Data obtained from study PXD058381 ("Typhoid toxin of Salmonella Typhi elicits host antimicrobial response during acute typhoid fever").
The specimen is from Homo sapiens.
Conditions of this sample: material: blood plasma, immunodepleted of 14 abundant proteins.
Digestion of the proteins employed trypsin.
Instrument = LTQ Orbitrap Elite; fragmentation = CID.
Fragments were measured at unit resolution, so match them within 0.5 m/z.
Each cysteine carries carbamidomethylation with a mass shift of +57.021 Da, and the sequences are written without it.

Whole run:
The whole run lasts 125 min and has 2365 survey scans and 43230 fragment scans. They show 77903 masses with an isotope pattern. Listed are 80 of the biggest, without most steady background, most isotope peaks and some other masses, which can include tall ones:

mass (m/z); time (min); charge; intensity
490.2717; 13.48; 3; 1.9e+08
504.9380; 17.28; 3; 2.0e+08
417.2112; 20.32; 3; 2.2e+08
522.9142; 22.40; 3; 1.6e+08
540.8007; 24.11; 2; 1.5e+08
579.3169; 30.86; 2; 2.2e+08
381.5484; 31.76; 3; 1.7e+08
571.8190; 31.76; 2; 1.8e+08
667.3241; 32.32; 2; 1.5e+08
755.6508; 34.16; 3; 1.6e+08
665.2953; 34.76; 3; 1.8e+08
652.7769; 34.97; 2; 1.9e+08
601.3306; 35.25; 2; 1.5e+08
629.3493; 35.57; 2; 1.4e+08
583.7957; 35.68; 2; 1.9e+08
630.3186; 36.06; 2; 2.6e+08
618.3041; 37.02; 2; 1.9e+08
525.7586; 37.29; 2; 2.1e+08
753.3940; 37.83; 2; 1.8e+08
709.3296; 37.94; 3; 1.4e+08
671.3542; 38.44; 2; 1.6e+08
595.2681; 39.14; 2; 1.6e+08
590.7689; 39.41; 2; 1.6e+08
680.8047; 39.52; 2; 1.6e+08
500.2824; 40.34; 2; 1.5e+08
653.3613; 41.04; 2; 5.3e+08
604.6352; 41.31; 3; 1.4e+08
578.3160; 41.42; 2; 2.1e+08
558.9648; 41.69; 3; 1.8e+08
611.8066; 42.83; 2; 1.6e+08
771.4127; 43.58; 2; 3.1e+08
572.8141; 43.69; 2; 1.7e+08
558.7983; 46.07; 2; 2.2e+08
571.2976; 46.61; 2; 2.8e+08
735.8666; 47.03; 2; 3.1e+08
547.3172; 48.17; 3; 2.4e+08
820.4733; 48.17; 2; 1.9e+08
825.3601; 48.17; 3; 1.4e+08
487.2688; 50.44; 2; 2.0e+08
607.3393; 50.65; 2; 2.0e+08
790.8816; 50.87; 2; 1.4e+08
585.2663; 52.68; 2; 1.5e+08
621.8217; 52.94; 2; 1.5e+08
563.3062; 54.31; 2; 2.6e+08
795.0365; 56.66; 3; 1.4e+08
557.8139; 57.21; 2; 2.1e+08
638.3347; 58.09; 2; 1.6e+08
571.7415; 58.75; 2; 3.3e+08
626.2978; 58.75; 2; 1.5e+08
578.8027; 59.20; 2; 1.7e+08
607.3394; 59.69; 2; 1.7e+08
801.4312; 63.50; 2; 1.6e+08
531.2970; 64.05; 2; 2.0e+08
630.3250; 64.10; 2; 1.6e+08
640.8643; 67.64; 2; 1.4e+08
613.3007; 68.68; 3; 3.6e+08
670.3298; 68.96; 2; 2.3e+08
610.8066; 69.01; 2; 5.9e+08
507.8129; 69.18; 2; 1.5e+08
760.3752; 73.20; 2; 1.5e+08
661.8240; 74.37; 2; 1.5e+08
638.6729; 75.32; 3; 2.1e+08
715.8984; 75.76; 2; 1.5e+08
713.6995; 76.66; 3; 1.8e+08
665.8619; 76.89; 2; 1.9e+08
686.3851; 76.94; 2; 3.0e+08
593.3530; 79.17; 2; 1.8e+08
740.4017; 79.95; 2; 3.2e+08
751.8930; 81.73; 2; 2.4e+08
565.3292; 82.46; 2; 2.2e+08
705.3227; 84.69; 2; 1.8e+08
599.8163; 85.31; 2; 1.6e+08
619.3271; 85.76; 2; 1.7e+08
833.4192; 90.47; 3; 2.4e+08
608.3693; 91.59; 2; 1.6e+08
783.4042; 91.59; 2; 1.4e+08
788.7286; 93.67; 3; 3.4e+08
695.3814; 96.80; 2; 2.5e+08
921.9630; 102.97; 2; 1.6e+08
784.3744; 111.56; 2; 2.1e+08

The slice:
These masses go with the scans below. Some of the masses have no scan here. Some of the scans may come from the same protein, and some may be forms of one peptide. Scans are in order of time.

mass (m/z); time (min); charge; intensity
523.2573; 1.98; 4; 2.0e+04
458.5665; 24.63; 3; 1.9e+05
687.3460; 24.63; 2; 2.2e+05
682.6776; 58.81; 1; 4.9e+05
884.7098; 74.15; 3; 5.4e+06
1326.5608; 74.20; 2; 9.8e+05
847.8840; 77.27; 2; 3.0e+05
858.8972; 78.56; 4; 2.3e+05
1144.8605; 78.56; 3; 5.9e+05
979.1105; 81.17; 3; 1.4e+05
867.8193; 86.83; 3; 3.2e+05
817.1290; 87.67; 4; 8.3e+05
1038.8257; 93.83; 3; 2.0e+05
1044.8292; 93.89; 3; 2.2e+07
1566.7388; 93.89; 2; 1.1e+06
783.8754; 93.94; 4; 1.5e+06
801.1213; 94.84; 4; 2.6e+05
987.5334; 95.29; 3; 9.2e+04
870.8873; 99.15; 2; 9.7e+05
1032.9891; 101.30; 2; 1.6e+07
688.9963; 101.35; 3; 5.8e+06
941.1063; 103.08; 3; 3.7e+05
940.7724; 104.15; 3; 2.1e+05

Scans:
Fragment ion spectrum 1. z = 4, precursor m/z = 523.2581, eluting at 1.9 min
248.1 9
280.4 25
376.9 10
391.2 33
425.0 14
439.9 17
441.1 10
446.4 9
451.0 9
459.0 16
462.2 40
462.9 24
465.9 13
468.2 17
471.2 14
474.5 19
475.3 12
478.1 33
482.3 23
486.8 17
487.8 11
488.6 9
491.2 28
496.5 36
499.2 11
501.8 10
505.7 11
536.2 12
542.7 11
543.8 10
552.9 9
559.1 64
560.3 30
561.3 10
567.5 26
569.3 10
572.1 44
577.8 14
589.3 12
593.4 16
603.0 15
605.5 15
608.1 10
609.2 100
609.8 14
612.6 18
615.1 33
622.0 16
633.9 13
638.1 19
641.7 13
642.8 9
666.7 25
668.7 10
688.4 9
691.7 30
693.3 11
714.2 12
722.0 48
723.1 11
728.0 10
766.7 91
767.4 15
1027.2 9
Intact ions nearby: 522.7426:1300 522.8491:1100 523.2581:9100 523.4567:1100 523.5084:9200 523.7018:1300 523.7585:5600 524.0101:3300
Assignments: 391.2 = y3; 462.2 = y4; 559.1 = y5; 280.4 = y5++; 688.4 = y6; 605.5 = y12++; 572.1 = y16+++; 615.1 = y17+++; 248.1 = b2; 376.9 = b3; 638.1 = b11++; 666.7 = b12++; 766.7 = b14++
Peptide call: SCEYKGRPPKAGAEPASER, secure, 99%
Source protein: Isoform LMW of Kininogen-1 (KNG1, P01042-2) (or a close relative)

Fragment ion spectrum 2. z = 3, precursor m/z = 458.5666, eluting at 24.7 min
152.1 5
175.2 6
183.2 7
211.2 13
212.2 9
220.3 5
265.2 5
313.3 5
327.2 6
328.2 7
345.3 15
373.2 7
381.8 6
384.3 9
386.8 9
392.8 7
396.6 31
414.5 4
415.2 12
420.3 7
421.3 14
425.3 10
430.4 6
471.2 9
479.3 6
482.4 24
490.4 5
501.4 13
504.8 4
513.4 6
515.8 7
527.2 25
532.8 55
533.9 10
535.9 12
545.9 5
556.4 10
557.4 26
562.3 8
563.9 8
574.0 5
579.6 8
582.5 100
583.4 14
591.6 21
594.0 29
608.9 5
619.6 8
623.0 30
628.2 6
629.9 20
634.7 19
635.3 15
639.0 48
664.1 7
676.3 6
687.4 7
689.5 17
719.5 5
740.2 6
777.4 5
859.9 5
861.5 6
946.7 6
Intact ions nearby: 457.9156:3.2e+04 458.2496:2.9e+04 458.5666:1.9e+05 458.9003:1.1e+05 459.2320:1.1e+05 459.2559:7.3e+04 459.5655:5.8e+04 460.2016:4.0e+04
Assignments: 175.2 = y1; 425.3 = y6++; 482.4 = y7++; 532.8 = y8++; 582.5 = y9++; 639.0 = y10++; 211.2 = b2; 629.9 = y10-H2O++; 527.2 = b9-H2O++; 183.2 = a2
Peptide call: PLVTNEECQKR, secure, 99%
Source protein: Plasma kallikrein (KLKB1, P03952) (or a close relative)

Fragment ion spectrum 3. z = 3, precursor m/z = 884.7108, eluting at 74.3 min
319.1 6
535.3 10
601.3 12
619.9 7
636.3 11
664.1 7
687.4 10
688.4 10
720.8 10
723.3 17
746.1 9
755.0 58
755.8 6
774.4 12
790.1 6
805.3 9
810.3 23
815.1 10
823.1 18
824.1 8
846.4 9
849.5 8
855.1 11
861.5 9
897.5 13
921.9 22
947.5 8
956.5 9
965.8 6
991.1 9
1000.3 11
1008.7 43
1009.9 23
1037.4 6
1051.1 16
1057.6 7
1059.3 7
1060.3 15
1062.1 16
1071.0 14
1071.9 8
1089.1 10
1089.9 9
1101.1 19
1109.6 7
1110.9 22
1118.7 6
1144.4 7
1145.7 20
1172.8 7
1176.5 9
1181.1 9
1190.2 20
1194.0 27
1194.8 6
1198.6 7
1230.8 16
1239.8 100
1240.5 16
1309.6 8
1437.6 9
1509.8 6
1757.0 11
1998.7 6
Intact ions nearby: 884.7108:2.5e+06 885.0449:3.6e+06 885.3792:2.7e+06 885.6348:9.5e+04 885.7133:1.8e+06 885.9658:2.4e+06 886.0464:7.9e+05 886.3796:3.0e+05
Assignments: 535.3 = y4; 810.3 = y7; 897.5 = y8; 1057.6 = y9; 1144.4 = y10; 823.1 = y14++; 1089.1 = y19++; 1145.7 = y20++; 1309.6 = b12; 1437.6 = b13; 755.0 = b14++; 921.9 = b17++; 1190.2 = b22++; 1239.8 = b23++; 720.8 = y13-H2O++; 1176.5 = b11-H2O; 746.1 = b14-H2O++; 1101.1 = b21-H2O++; 1181.1 = b22-H2O++; 636.3 = y5 or b6; 723.3 = b7 or y6; 956.5 = b18-H2O++ or y17-H2O++; 1008.7 = y18++ or b19++
Peptide call: FGGTICSGDIWDQASCSSSTTCVR, secure, 99%
Source protein: Complement component C8 alpha chain (C8A, P07357)

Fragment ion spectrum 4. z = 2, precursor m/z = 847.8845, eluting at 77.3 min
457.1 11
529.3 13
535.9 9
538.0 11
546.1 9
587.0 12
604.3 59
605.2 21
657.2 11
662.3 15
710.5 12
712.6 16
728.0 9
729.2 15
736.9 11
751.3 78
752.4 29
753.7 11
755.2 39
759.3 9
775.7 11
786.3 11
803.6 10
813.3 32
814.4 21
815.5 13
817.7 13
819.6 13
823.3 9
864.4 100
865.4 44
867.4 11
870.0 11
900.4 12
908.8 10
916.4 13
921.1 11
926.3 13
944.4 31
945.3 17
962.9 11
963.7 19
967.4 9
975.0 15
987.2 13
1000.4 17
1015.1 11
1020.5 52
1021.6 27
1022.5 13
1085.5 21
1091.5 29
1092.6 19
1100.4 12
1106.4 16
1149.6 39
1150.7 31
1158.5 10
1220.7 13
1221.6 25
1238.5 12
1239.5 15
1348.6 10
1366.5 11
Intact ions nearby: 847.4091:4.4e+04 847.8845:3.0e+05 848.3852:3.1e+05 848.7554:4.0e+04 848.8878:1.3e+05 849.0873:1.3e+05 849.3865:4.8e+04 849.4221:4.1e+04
Assignments: 604.3 = y5; 751.3 = y6; 864.4 = y7; 1020.5 = y9; 1149.6 = y10; 1220.7 = y11; 755.2 = y13++; 819.6 = y14++; 546.1 = b5; 944.4 = b9; 1091.5 = b10; 1238.5 = b11; 529.3 = b5-NH3; 657.2 = b6-H2O; 813.3 = b8-H2O; 926.3 = b9-H2O; 1221.6 = b11-NH3; 916.4 = a9; 457.1 = b4-H2O or y4; 1348.6 = y12 or b12-H2O; 605.2 = y5 isotope; 752.4 = y6 isotope; 865.4 = y7 isotope; 945.3 = b9 isotope; 1021.6 = y9 isotope; 1092.6 = b10 isotope; 1150.7 = y10 isotope
Peptide call: GECQAEGVLFFQGD[Dehydrated]R, probable, 85%; or other, outside chance, 15%
Source protein: Hemopexin (HPX, P02790)

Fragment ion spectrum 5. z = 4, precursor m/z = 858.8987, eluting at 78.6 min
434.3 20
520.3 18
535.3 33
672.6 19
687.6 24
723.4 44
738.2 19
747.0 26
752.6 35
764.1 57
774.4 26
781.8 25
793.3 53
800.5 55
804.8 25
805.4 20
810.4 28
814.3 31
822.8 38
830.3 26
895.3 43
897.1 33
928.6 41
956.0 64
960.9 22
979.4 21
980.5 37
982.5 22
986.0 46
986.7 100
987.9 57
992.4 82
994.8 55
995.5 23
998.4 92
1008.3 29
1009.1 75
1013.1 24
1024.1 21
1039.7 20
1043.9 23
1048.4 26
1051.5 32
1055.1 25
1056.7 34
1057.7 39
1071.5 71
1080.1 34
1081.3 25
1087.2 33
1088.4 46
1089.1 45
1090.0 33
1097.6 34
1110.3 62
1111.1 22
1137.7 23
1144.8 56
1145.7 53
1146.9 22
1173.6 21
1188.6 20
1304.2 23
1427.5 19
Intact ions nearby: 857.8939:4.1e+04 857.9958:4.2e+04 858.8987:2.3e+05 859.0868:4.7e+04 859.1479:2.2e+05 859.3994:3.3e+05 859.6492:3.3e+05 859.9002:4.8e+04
Against scan 3, this peptide measures about 780.46 Da heavier. Shared peaks include that scan's y4, y7, y9 and y10.
Assignments: 434.3 = y3; 535.3 = y4; 723.4 = y6; 810.4 = y7; 1057.7 = y9; 1144.8 = y10; 672.6 = y12++; 1009.1 = y18++; 781.8 = b7; 986.0 = b9; 752.6 = b14++; 895.3 = b17++; 1188.6 = b22++; 1039.7 = y9-H2O; 979.4 = b18-H2O++
Peptide call: SLLQPNKFGGTICSGDIWDQASCSSSTTCVR, secure, 99%
Source protein: Complement component C8 alpha chain (C8A, P07357)

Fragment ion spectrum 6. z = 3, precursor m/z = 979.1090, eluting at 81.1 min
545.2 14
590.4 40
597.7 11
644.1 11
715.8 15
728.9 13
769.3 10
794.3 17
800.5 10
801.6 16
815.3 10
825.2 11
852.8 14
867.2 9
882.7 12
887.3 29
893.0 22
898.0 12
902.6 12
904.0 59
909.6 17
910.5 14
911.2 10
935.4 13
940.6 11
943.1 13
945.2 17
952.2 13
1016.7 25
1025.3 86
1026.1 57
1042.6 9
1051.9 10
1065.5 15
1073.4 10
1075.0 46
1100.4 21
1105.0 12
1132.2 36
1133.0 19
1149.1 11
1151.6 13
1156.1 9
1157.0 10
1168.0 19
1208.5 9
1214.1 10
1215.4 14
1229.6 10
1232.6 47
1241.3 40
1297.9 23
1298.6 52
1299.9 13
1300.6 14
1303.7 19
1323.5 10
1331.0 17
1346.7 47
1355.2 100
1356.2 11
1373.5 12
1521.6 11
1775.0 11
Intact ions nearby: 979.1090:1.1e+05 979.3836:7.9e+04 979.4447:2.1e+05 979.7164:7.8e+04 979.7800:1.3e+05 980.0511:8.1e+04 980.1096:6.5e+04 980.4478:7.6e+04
Assignments: 590.4 = y5; 935.4 = y8; 1151.6 = y10; 1298.6 = y11; 728.9 = y13++; 909.6 = y16++; 945.2 = y17++; 1025.3 = y18++; 1075.0 = y19++; 1132.2 = y20++; 1241.3 = y21++; 1355.2 = y23++; 904.0 = y23+++; 887.3 = b7; 893.0 = b15++; 1051.9 = b18++; 1100.4 = b9-H2O; 1215.4 = b10-H2O; 1042.6 = b18-H2O++; 769.3 = b13++ or y14-H2O++
Peptide call: LLNNW[Dioxidation]DVCADM[Oxidation]VGTFTDTEDPAKFK, probable, 90%
Source protein: Retinol-binding protein 4 (RBP4, P02753)

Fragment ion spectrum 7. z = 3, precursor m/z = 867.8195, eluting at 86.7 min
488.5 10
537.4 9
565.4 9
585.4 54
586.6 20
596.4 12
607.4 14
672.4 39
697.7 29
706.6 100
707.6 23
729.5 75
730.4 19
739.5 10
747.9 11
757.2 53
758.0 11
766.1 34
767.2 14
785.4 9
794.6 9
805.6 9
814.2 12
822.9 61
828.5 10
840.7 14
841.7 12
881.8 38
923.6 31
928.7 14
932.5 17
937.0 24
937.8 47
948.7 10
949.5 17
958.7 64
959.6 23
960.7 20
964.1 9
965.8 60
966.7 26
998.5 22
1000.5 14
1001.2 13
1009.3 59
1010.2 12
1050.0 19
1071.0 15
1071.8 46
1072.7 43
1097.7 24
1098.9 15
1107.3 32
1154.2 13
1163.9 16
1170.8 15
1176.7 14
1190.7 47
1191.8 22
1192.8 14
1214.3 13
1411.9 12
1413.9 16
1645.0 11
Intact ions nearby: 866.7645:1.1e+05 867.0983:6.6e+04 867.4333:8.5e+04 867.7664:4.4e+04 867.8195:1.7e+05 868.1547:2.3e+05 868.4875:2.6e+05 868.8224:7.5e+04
Assignments: 488.5 = y4; 585.4 = y5; 672.4 = y6; 729.5 = y7; 958.7 = y9; 1071.8 = y10; 1170.8 = y11; 1411.9 = y14; 706.6 = y14++; 1190.7 = b11; 766.1 = b15++; 822.9 = b16++; 937.0 = b18++; 965.8 = b19++; 1009.3 = b20++; 1107.3 = b22++; 1214.3 = b24++; 757.2 = b15-H2O++; 586.6 = y5 isotope; 730.4 = y7 isotope; 959.6 = y9 isotope; 1191.8 = b11 isotope
Peptide call: GPLPKPTLWAEPGSVITQGSPVTLR, probable, 90%
Source protein: Leukocyte immunoglobulin-like receptor subfamily A member 3 (LILRA3, Q8N6C8)

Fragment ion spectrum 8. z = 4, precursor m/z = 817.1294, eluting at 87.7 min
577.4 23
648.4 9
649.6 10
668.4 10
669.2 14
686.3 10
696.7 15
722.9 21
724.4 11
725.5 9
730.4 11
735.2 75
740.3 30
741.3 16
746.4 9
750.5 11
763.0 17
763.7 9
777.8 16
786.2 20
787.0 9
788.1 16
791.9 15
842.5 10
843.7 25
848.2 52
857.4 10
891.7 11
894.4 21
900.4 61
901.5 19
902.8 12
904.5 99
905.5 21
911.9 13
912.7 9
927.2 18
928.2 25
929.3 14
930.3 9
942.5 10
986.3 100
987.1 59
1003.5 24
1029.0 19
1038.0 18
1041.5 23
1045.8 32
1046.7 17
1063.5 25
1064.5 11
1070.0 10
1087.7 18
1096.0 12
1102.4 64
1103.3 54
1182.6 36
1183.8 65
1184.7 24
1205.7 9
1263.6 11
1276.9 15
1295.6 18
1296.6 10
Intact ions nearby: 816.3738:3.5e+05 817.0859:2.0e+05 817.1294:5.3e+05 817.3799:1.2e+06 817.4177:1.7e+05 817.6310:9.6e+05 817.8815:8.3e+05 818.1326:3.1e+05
Assignments: 577.4 = y5; 740.3 = y6; 900.4 = y7; 1063.5 = y8; 848.2 = y14++; 904.5 = y15++; 986.3 = y16++; 857.4 = b9; 1182.6 = b13; 1295.6 = b14; 1045.8 = b21++; 1102.4 = b22++; 1183.8 = b23++; 1263.6 = b24++; 786.2 = b8 or b16++; 741.3 = y6 isotope; 901.5 = y7 isotope; 1064.5 = y8 isotope; 1296.6 = b14 isotope
Peptide call: SLGPN[Ammonia-loss]SCSANGPGLYLIHGPNLYCYSDVEK, outside chance, 20%; or SLGPNSCSAN[Ammonia-loss]GPGLYLIHGPNLYCYSDVEK, outside chance, 15%; or other, favoured, 65%
Source protein: Hemopexin (HPX, P02790), if the peptide is right

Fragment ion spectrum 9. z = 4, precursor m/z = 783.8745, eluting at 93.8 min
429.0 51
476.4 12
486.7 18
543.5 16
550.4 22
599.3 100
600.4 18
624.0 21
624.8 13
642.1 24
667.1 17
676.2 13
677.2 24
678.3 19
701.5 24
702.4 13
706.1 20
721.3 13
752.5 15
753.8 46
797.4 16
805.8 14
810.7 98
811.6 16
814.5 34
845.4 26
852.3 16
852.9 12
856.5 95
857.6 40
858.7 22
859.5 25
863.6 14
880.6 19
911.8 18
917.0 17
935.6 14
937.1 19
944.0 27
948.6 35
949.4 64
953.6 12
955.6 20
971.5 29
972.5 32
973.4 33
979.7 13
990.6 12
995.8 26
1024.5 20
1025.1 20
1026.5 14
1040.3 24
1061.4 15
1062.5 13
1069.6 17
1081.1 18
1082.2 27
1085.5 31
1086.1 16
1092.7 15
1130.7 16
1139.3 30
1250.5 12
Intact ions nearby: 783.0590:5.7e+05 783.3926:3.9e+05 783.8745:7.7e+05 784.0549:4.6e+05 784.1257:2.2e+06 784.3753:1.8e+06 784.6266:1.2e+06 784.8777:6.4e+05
Assignments: 599.3 = y5; 856.5 = y7; 429.0 = y7++; 971.5 = y8; 550.4 = y9++; 624.0 = y10++; 753.8 = y13++; 852.9 = y15++; 917.0 = y16++; 1024.5 = y18++; 1081.1 = y19++; 859.5 = b7; 972.5 = b8; 1085.5 = b9; 814.5 = b14++; 944.0 = b17++; 1139.3 = b20++; 600.4 = y5 isotope; 857.6 = y7 isotope
Peptide call: LQETSNWLLSQQQADGSFQDPCPVLDR, probable, 90%
Source protein: Complement C4-A (C4A, P0C0L4)

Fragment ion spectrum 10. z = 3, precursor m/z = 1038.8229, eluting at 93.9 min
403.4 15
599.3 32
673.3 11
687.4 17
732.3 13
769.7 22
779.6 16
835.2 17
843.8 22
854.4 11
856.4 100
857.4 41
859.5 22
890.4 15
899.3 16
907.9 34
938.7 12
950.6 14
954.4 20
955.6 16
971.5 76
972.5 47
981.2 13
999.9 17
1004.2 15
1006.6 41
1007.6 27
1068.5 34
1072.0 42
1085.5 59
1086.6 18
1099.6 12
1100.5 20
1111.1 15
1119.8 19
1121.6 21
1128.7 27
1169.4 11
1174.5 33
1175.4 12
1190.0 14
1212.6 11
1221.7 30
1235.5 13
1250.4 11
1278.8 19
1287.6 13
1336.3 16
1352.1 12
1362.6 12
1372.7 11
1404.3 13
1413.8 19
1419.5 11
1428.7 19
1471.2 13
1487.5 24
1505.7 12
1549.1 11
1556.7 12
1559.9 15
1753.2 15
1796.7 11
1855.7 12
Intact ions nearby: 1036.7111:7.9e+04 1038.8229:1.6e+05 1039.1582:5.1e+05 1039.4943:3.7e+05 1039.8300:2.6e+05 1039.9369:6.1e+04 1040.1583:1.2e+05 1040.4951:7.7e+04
Assignments: 403.4 = y3; 599.3 = y5; 856.4 = y7; 971.5 = y8; 1099.6 = y9; 1487.5 = y13; 843.8 = y15++; 907.9 = y16++; 1072.0 = y19++; 1128.7 = y20++; 1221.7 = y21++; 1278.8 = y22++; 673.3 = b6; 859.5 = b7; 1085.5 = b9; 1428.7 = b12; 1556.7 = b13; 1006.6 = y18-H2O++; 1212.6 = y21-H2O++; 1068.5 = b9-NH3; 1404.3 = b25-H2O++; 954.4 = b8-H2O or y8-NH3; 1372.7 = y24++ or y12-H2O; 857.4 = y7 isotope; 1086.6 = b9 isotope
Peptide call: LQETSNWLLSQQQAD[Dehydrated]GSFQDPCPVLDR, uncertain, 50%; or LQETSNWLLSQQQADGS[Dehydrated]FQDPCPVLDR, uncertain, 40%; or other, outside chance, 10%
Source protein: Complement C4-A (C4A, P0C0L4)

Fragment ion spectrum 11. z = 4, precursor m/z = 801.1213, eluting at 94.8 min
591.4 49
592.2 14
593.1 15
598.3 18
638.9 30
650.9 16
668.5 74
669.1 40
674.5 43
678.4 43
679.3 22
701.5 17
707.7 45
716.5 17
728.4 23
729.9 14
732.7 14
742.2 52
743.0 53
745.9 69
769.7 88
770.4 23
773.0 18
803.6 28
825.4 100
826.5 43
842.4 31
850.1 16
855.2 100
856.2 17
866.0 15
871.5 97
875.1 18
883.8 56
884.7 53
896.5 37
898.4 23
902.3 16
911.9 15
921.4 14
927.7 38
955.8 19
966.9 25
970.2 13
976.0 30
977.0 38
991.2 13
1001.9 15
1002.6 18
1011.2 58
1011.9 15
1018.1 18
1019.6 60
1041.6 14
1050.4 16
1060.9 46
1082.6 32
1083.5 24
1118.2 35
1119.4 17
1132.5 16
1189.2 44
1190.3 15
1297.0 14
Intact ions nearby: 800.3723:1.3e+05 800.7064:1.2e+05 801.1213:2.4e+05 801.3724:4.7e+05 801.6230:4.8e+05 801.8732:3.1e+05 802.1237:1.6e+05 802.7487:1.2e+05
Assignments: no ion series assigned
Peptide call: none found

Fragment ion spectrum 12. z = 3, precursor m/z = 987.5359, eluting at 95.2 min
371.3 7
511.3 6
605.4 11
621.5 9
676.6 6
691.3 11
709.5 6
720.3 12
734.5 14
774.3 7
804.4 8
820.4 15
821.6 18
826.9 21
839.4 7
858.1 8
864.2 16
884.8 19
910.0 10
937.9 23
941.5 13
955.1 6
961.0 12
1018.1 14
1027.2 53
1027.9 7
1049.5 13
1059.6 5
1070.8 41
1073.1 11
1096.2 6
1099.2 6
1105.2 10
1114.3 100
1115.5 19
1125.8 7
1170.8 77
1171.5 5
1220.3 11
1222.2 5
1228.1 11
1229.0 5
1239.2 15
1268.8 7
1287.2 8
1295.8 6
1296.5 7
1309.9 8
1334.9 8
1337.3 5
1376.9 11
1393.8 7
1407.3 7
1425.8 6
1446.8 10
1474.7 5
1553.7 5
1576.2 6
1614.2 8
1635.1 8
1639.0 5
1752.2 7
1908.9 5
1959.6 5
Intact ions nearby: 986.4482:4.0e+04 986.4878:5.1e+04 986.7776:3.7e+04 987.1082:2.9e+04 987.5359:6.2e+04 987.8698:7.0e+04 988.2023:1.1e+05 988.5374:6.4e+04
Assignments: 709.5 = y6; 1125.8 = y9; 676.6 = y11++; 720.3 = y12++; 1639.0 = y14; 820.4 = y14++; 884.8 = y15++; 941.5 = y16++; 1027.2 = y18++; 1070.8 = y19++; 1114.3 = y20++; 1170.8 = y21++; 1239.2 = y22++; 826.9 = y22+++; 1295.8 = y23++; 864.2 = y23+++; 371.3 = b3; 621.5 = b5; 734.5 = b6; 821.6 = b7; 1337.3 = b24++; 1393.8 = b25++; 1334.9 = y11-NH3; 1018.1 = y18-H2O++; 1105.2 = y20-H2O++; 804.4 = b7-NH3; 961.0 = y17-NH3++ or y17-H2O++
Peptide call: LQELHLSSN[Deamidated]GLESLSPEFLRPVPQLR, favoured, 65%; or LQELHLSSNGLESLSPEFLRPVPQ[Deamidated]LR, outside chance, 10%; or other, outside chance, 25%
Source protein: Leucine-rich alpha-2-glycoprotein (LRG1, P02750), if the peptide is right

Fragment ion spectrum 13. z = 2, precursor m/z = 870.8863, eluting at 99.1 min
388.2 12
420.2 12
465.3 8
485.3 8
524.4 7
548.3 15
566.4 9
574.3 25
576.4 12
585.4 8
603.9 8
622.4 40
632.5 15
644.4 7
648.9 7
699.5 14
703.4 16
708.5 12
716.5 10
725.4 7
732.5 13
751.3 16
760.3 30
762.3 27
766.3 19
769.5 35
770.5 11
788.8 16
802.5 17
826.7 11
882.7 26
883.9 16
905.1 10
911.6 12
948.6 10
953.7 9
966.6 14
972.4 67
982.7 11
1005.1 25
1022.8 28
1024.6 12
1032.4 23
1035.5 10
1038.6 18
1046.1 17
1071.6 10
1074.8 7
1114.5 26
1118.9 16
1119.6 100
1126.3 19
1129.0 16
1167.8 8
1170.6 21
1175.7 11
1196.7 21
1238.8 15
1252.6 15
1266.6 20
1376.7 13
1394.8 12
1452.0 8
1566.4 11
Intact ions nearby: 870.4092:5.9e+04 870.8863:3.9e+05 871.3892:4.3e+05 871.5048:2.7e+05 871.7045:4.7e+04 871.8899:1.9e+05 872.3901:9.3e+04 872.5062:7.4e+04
Assignments: 622.4 = y5; 769.5 = y6; 882.7 = y7; 1038.6 = y9; 1167.8 = y10; 1238.8 = y11; 574.3 = b5; 703.4 = b6; 760.3 = b7; 972.4 = b9; 1119.6 = b10; 1266.6 = b11; 1394.8 = b12; 485.3 = b4-H2O; 1376.7 = b12-H2O; 770.5 = y6 isotope
Peptide call: [Formyl]-GECQAEGVLFFQGDR, probable, 90%
Source protein: Hemopexin (HPX, P02790)

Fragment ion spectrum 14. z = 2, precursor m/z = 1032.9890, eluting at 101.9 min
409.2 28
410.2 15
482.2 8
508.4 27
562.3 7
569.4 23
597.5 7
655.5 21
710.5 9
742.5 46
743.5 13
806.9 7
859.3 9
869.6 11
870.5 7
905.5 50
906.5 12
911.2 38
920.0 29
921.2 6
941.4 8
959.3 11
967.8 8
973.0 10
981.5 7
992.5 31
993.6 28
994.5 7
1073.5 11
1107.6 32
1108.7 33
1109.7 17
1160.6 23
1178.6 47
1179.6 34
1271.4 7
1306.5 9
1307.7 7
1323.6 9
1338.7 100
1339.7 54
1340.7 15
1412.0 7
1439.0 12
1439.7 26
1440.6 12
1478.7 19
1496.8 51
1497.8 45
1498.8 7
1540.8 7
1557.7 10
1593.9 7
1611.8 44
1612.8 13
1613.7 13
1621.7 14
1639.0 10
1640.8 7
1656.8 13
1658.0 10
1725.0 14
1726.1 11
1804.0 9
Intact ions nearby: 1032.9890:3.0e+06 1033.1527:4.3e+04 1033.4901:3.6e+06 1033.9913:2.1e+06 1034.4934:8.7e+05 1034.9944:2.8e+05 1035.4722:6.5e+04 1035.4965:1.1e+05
Assignments: 409.2 = y3; 508.4 = y4; 655.5 = y5; 742.5 = y6; 905.5 = y7; 992.5 = y8; 1107.6 = y9; 1178.6 = y10; 1338.7 = y11; 1439.7 = y12; 1496.8 = y13; 1611.8 = y14; 1725.0 = y15; 920.0 = y16++; 569.4 = b5; 1073.5 = b10; 1160.6 = b11; 1323.6 = b12; 1557.7 = b14; 1656.8 = b15; 1804.0 = b16; 1478.7 = y13-H2O; 1593.9 = y14-H2O; 911.2 = y16-H2O++; 967.8 = y17-H2O++; 710.5 = b7-NH3; 869.6 = b8-H2O; 941.4 = b9-NH3; 1540.8 = b14-NH3; 743.5 = y6 isotope; 906.5 = y7 isotope; 1179.6 = y10 isotope; 1339.7 = y11 isotope; 1440.6 = y12 isotope; 1497.8 = y13 isotope; 1612.8 = y14 isotope; 1658.0 = b15 isotope; 1726.1 = y15 isotope
Peptide call: LLNLDGTCADSYSFVFSR, secure, 99%
Source protein: Retinol-binding protein 4 (RBP4, P02753)

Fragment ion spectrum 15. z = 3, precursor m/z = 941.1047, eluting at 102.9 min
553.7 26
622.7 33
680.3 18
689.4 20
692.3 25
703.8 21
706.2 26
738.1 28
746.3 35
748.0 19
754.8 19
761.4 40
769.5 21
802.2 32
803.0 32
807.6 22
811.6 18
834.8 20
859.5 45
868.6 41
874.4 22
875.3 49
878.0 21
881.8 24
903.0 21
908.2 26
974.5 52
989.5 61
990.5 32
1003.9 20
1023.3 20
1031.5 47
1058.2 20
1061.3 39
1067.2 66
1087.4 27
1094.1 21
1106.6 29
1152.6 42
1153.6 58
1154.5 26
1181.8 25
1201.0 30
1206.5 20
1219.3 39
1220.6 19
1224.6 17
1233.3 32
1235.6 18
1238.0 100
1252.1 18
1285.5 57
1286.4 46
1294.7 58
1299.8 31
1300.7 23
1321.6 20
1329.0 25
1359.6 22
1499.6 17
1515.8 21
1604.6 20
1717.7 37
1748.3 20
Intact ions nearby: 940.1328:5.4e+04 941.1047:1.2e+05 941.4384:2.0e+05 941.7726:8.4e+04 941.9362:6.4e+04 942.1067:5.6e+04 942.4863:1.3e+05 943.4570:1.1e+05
Assignments: 689.4 = y6; 875.3 = y8; 1153.6 = y10; 802.2 = y14++; 834.8 = b15++; 1067.2 = b19++; 1181.8 = b21++; 1238.0 = b22++; 1294.7 = b23++; 1252.1 = y23-H2O++; 1058.2 = b19-H2O++; 761.4 = b6 or b14++; 1087.4 = y20++ or b10-H2O; 1154.5 = y10 isotope
Peptide call: YHFEALADTGISSEFYDN[Deamidated]ANDLLSK, outside chance, 30%; or other, favoured, 70%
Source protein: Complement component C8 alpha chain (C8A, P07357), if the peptide is right

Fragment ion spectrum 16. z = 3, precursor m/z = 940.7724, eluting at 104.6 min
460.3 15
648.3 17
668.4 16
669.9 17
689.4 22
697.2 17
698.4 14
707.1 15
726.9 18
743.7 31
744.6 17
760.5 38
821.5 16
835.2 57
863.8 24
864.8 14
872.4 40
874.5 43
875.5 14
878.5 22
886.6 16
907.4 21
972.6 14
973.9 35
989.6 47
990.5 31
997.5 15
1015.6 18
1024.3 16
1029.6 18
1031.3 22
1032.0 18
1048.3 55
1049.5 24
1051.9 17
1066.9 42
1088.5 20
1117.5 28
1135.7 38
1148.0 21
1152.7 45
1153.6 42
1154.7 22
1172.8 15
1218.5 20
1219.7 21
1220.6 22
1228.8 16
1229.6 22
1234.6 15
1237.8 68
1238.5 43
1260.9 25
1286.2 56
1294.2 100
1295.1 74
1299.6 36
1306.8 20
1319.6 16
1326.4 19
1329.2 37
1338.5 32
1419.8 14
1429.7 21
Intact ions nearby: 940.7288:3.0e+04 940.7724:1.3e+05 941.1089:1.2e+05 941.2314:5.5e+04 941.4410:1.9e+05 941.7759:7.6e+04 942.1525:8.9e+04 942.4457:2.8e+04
Assignments: 460.3 = y4; 689.4 = y6; 760.5 = y7; 874.5 = y8; 989.6 = y9; 1152.7 = y10; 1299.6 = y11; 1260.9 = y23++; 1329.2 = y24++; 648.3 = b5; 1218.5 = b11; 697.2 = b13++; 835.2 = b15++; 973.9 = b17++; 1031.3 = b18++; 1066.9 = b19++; 1237.8 = b22++; 1294.2 = b23++; 1228.8 = b22-H2O++; 875.5 = y8 isotope; 990.5 = y9 isotope; 1153.6 = y10 isotope
Peptide call: YHFEALADTGISSEFYDNANDLLSK, secure, 99%
Source protein: Complement component C8 alpha chain (C8A, P07357)

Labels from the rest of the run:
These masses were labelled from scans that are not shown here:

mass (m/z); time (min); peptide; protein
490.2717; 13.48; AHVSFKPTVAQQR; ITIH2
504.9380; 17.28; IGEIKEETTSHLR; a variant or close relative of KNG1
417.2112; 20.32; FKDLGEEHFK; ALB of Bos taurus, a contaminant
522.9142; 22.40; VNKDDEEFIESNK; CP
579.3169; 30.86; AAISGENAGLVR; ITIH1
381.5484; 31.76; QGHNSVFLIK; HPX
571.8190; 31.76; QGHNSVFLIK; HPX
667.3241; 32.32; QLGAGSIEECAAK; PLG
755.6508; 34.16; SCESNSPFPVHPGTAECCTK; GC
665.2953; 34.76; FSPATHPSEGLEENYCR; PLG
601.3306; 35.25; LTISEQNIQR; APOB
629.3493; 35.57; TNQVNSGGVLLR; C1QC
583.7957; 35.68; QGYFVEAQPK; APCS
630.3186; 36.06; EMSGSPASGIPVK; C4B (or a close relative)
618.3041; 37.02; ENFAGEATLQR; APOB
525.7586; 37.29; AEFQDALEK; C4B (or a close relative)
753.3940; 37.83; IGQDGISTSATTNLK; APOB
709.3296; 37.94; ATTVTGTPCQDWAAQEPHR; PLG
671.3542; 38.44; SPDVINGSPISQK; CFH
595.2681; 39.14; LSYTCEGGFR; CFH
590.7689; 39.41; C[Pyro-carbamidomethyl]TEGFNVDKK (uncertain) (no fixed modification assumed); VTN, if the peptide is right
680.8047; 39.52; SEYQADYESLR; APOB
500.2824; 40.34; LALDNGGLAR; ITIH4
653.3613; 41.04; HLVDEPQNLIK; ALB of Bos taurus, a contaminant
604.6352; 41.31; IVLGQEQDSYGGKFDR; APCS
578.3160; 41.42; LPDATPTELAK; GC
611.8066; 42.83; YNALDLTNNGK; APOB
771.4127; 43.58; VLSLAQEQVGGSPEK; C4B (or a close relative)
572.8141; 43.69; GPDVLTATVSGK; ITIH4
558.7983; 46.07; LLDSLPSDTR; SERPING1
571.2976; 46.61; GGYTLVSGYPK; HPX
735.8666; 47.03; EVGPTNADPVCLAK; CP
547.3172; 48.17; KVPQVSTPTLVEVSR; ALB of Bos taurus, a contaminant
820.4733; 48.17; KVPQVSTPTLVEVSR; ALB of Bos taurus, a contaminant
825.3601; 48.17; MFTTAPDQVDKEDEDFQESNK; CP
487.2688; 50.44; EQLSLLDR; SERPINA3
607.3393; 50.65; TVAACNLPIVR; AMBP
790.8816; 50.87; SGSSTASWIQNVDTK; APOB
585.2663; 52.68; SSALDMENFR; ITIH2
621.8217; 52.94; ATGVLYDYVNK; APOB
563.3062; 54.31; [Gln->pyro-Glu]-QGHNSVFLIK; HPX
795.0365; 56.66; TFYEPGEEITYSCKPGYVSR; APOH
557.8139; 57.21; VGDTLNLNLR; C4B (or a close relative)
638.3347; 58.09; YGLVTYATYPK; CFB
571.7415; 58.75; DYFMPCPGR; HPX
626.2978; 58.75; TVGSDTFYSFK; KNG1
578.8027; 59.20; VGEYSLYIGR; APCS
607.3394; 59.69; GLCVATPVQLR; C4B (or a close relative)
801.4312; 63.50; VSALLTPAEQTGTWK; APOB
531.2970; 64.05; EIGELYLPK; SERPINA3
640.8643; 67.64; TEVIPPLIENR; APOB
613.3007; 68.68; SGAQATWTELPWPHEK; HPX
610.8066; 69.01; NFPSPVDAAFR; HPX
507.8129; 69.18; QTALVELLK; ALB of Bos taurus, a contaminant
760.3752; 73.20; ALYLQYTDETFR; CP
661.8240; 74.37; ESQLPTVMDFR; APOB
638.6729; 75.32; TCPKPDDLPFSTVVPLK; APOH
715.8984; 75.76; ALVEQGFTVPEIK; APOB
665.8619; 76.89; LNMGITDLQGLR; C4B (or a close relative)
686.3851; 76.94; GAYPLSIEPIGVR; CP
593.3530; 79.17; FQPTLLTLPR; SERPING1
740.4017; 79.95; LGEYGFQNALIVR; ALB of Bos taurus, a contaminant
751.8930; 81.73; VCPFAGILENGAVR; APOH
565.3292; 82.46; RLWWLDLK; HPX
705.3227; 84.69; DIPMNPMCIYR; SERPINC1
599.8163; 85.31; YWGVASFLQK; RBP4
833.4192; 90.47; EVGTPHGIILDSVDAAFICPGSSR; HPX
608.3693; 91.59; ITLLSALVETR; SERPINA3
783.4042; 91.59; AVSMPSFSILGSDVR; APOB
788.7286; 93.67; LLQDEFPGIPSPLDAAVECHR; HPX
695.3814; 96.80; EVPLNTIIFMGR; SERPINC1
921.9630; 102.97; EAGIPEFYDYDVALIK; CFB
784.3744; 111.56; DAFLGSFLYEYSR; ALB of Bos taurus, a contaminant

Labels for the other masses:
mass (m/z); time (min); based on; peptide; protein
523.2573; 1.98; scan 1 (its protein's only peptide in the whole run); SCEYKGRPPKAGAEPASER; KNG1 (or a close relative) (rests on one peptide)
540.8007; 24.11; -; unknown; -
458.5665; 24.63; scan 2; PLVTNEECQKR; KLKB1 (or a close relative)
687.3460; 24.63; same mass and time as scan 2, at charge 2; PLVTNEECQKR; KLKB1 (or a close relative)
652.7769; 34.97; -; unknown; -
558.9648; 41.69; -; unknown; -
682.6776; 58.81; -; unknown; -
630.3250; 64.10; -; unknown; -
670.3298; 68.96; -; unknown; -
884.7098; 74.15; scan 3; FGGTICSGDIWDQASCSSSTTCVR; C8A
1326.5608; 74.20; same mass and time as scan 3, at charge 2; FGGTICSGDIWDQASCSSSTTCVR; C8A
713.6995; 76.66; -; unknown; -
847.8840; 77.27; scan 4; GECQAEGVLFFQGD[Dehydrated]R; HPX
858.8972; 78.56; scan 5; SLLQPNKFGGTICSGDIWDQASCSSSTTCVR; C8A
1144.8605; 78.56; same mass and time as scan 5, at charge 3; SLLQPNKFGGTICSGDIWDQASCSSSTTCVR; C8A
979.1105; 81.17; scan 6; LLNNW[Dioxidation]DVCADM[Oxidation]VGTFTDTEDPAKFK; RBP4
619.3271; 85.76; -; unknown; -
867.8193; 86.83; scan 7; GPLPKPTLWAEPGSVITQGSPVTLR; LILRA3
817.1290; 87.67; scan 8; SLGPN[Ammonia-loss]SCSANGPGLYLIHGPNLYCYSDVEK (only a guess); HPX, if the peptide is right
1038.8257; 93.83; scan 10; LQETSNWLLSQQQAD[Dehydrated]GSFQDPCPVLDR (site uncertain); C4A
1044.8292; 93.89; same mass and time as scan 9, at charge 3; LQETSNWLLSQQQADGSFQDPCPVLDR; C4A
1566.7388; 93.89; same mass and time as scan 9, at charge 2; LQETSNWLLSQQQADGSFQDPCPVLDR; C4A
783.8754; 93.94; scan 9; LQETSNWLLSQQQADGSFQDPCPVLDR; C4A
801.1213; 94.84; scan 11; unknown; -
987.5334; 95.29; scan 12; LQELHLSSN[Deamidated]GLESLSPEFLRPVPQLR (uncertain); LRG1, if the peptide is right
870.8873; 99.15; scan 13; [Formyl]-GECQAEGVLFFQGDR; HPX
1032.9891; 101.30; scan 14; LLNLDGTCADSYSFVFSR; RBP4
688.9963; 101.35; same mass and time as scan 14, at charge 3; LLNLDGTCADSYSFVFSR; RBP4
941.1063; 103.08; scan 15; YHFEALADTGISSEFYDN[Deamidated]ANDLLSK (only a guess); C8A, if the peptide is right
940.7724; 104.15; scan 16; YHFEALADTGISSEFYDNANDLLSK; C8A

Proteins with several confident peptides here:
- Scans 3, 5 and 16: 3 peptides of Complement component C8 alpha chain (C8A, P07357). These scans cover residues 62-92 and 215-239 of its 584 residues. Scan 15 may belong here too.
- Scans 6 and 14: 2 peptides of Retinol-binding protein 4 (RBP4, P02753). These scans cover residues 81-105 and 140-157 of its 201 residues.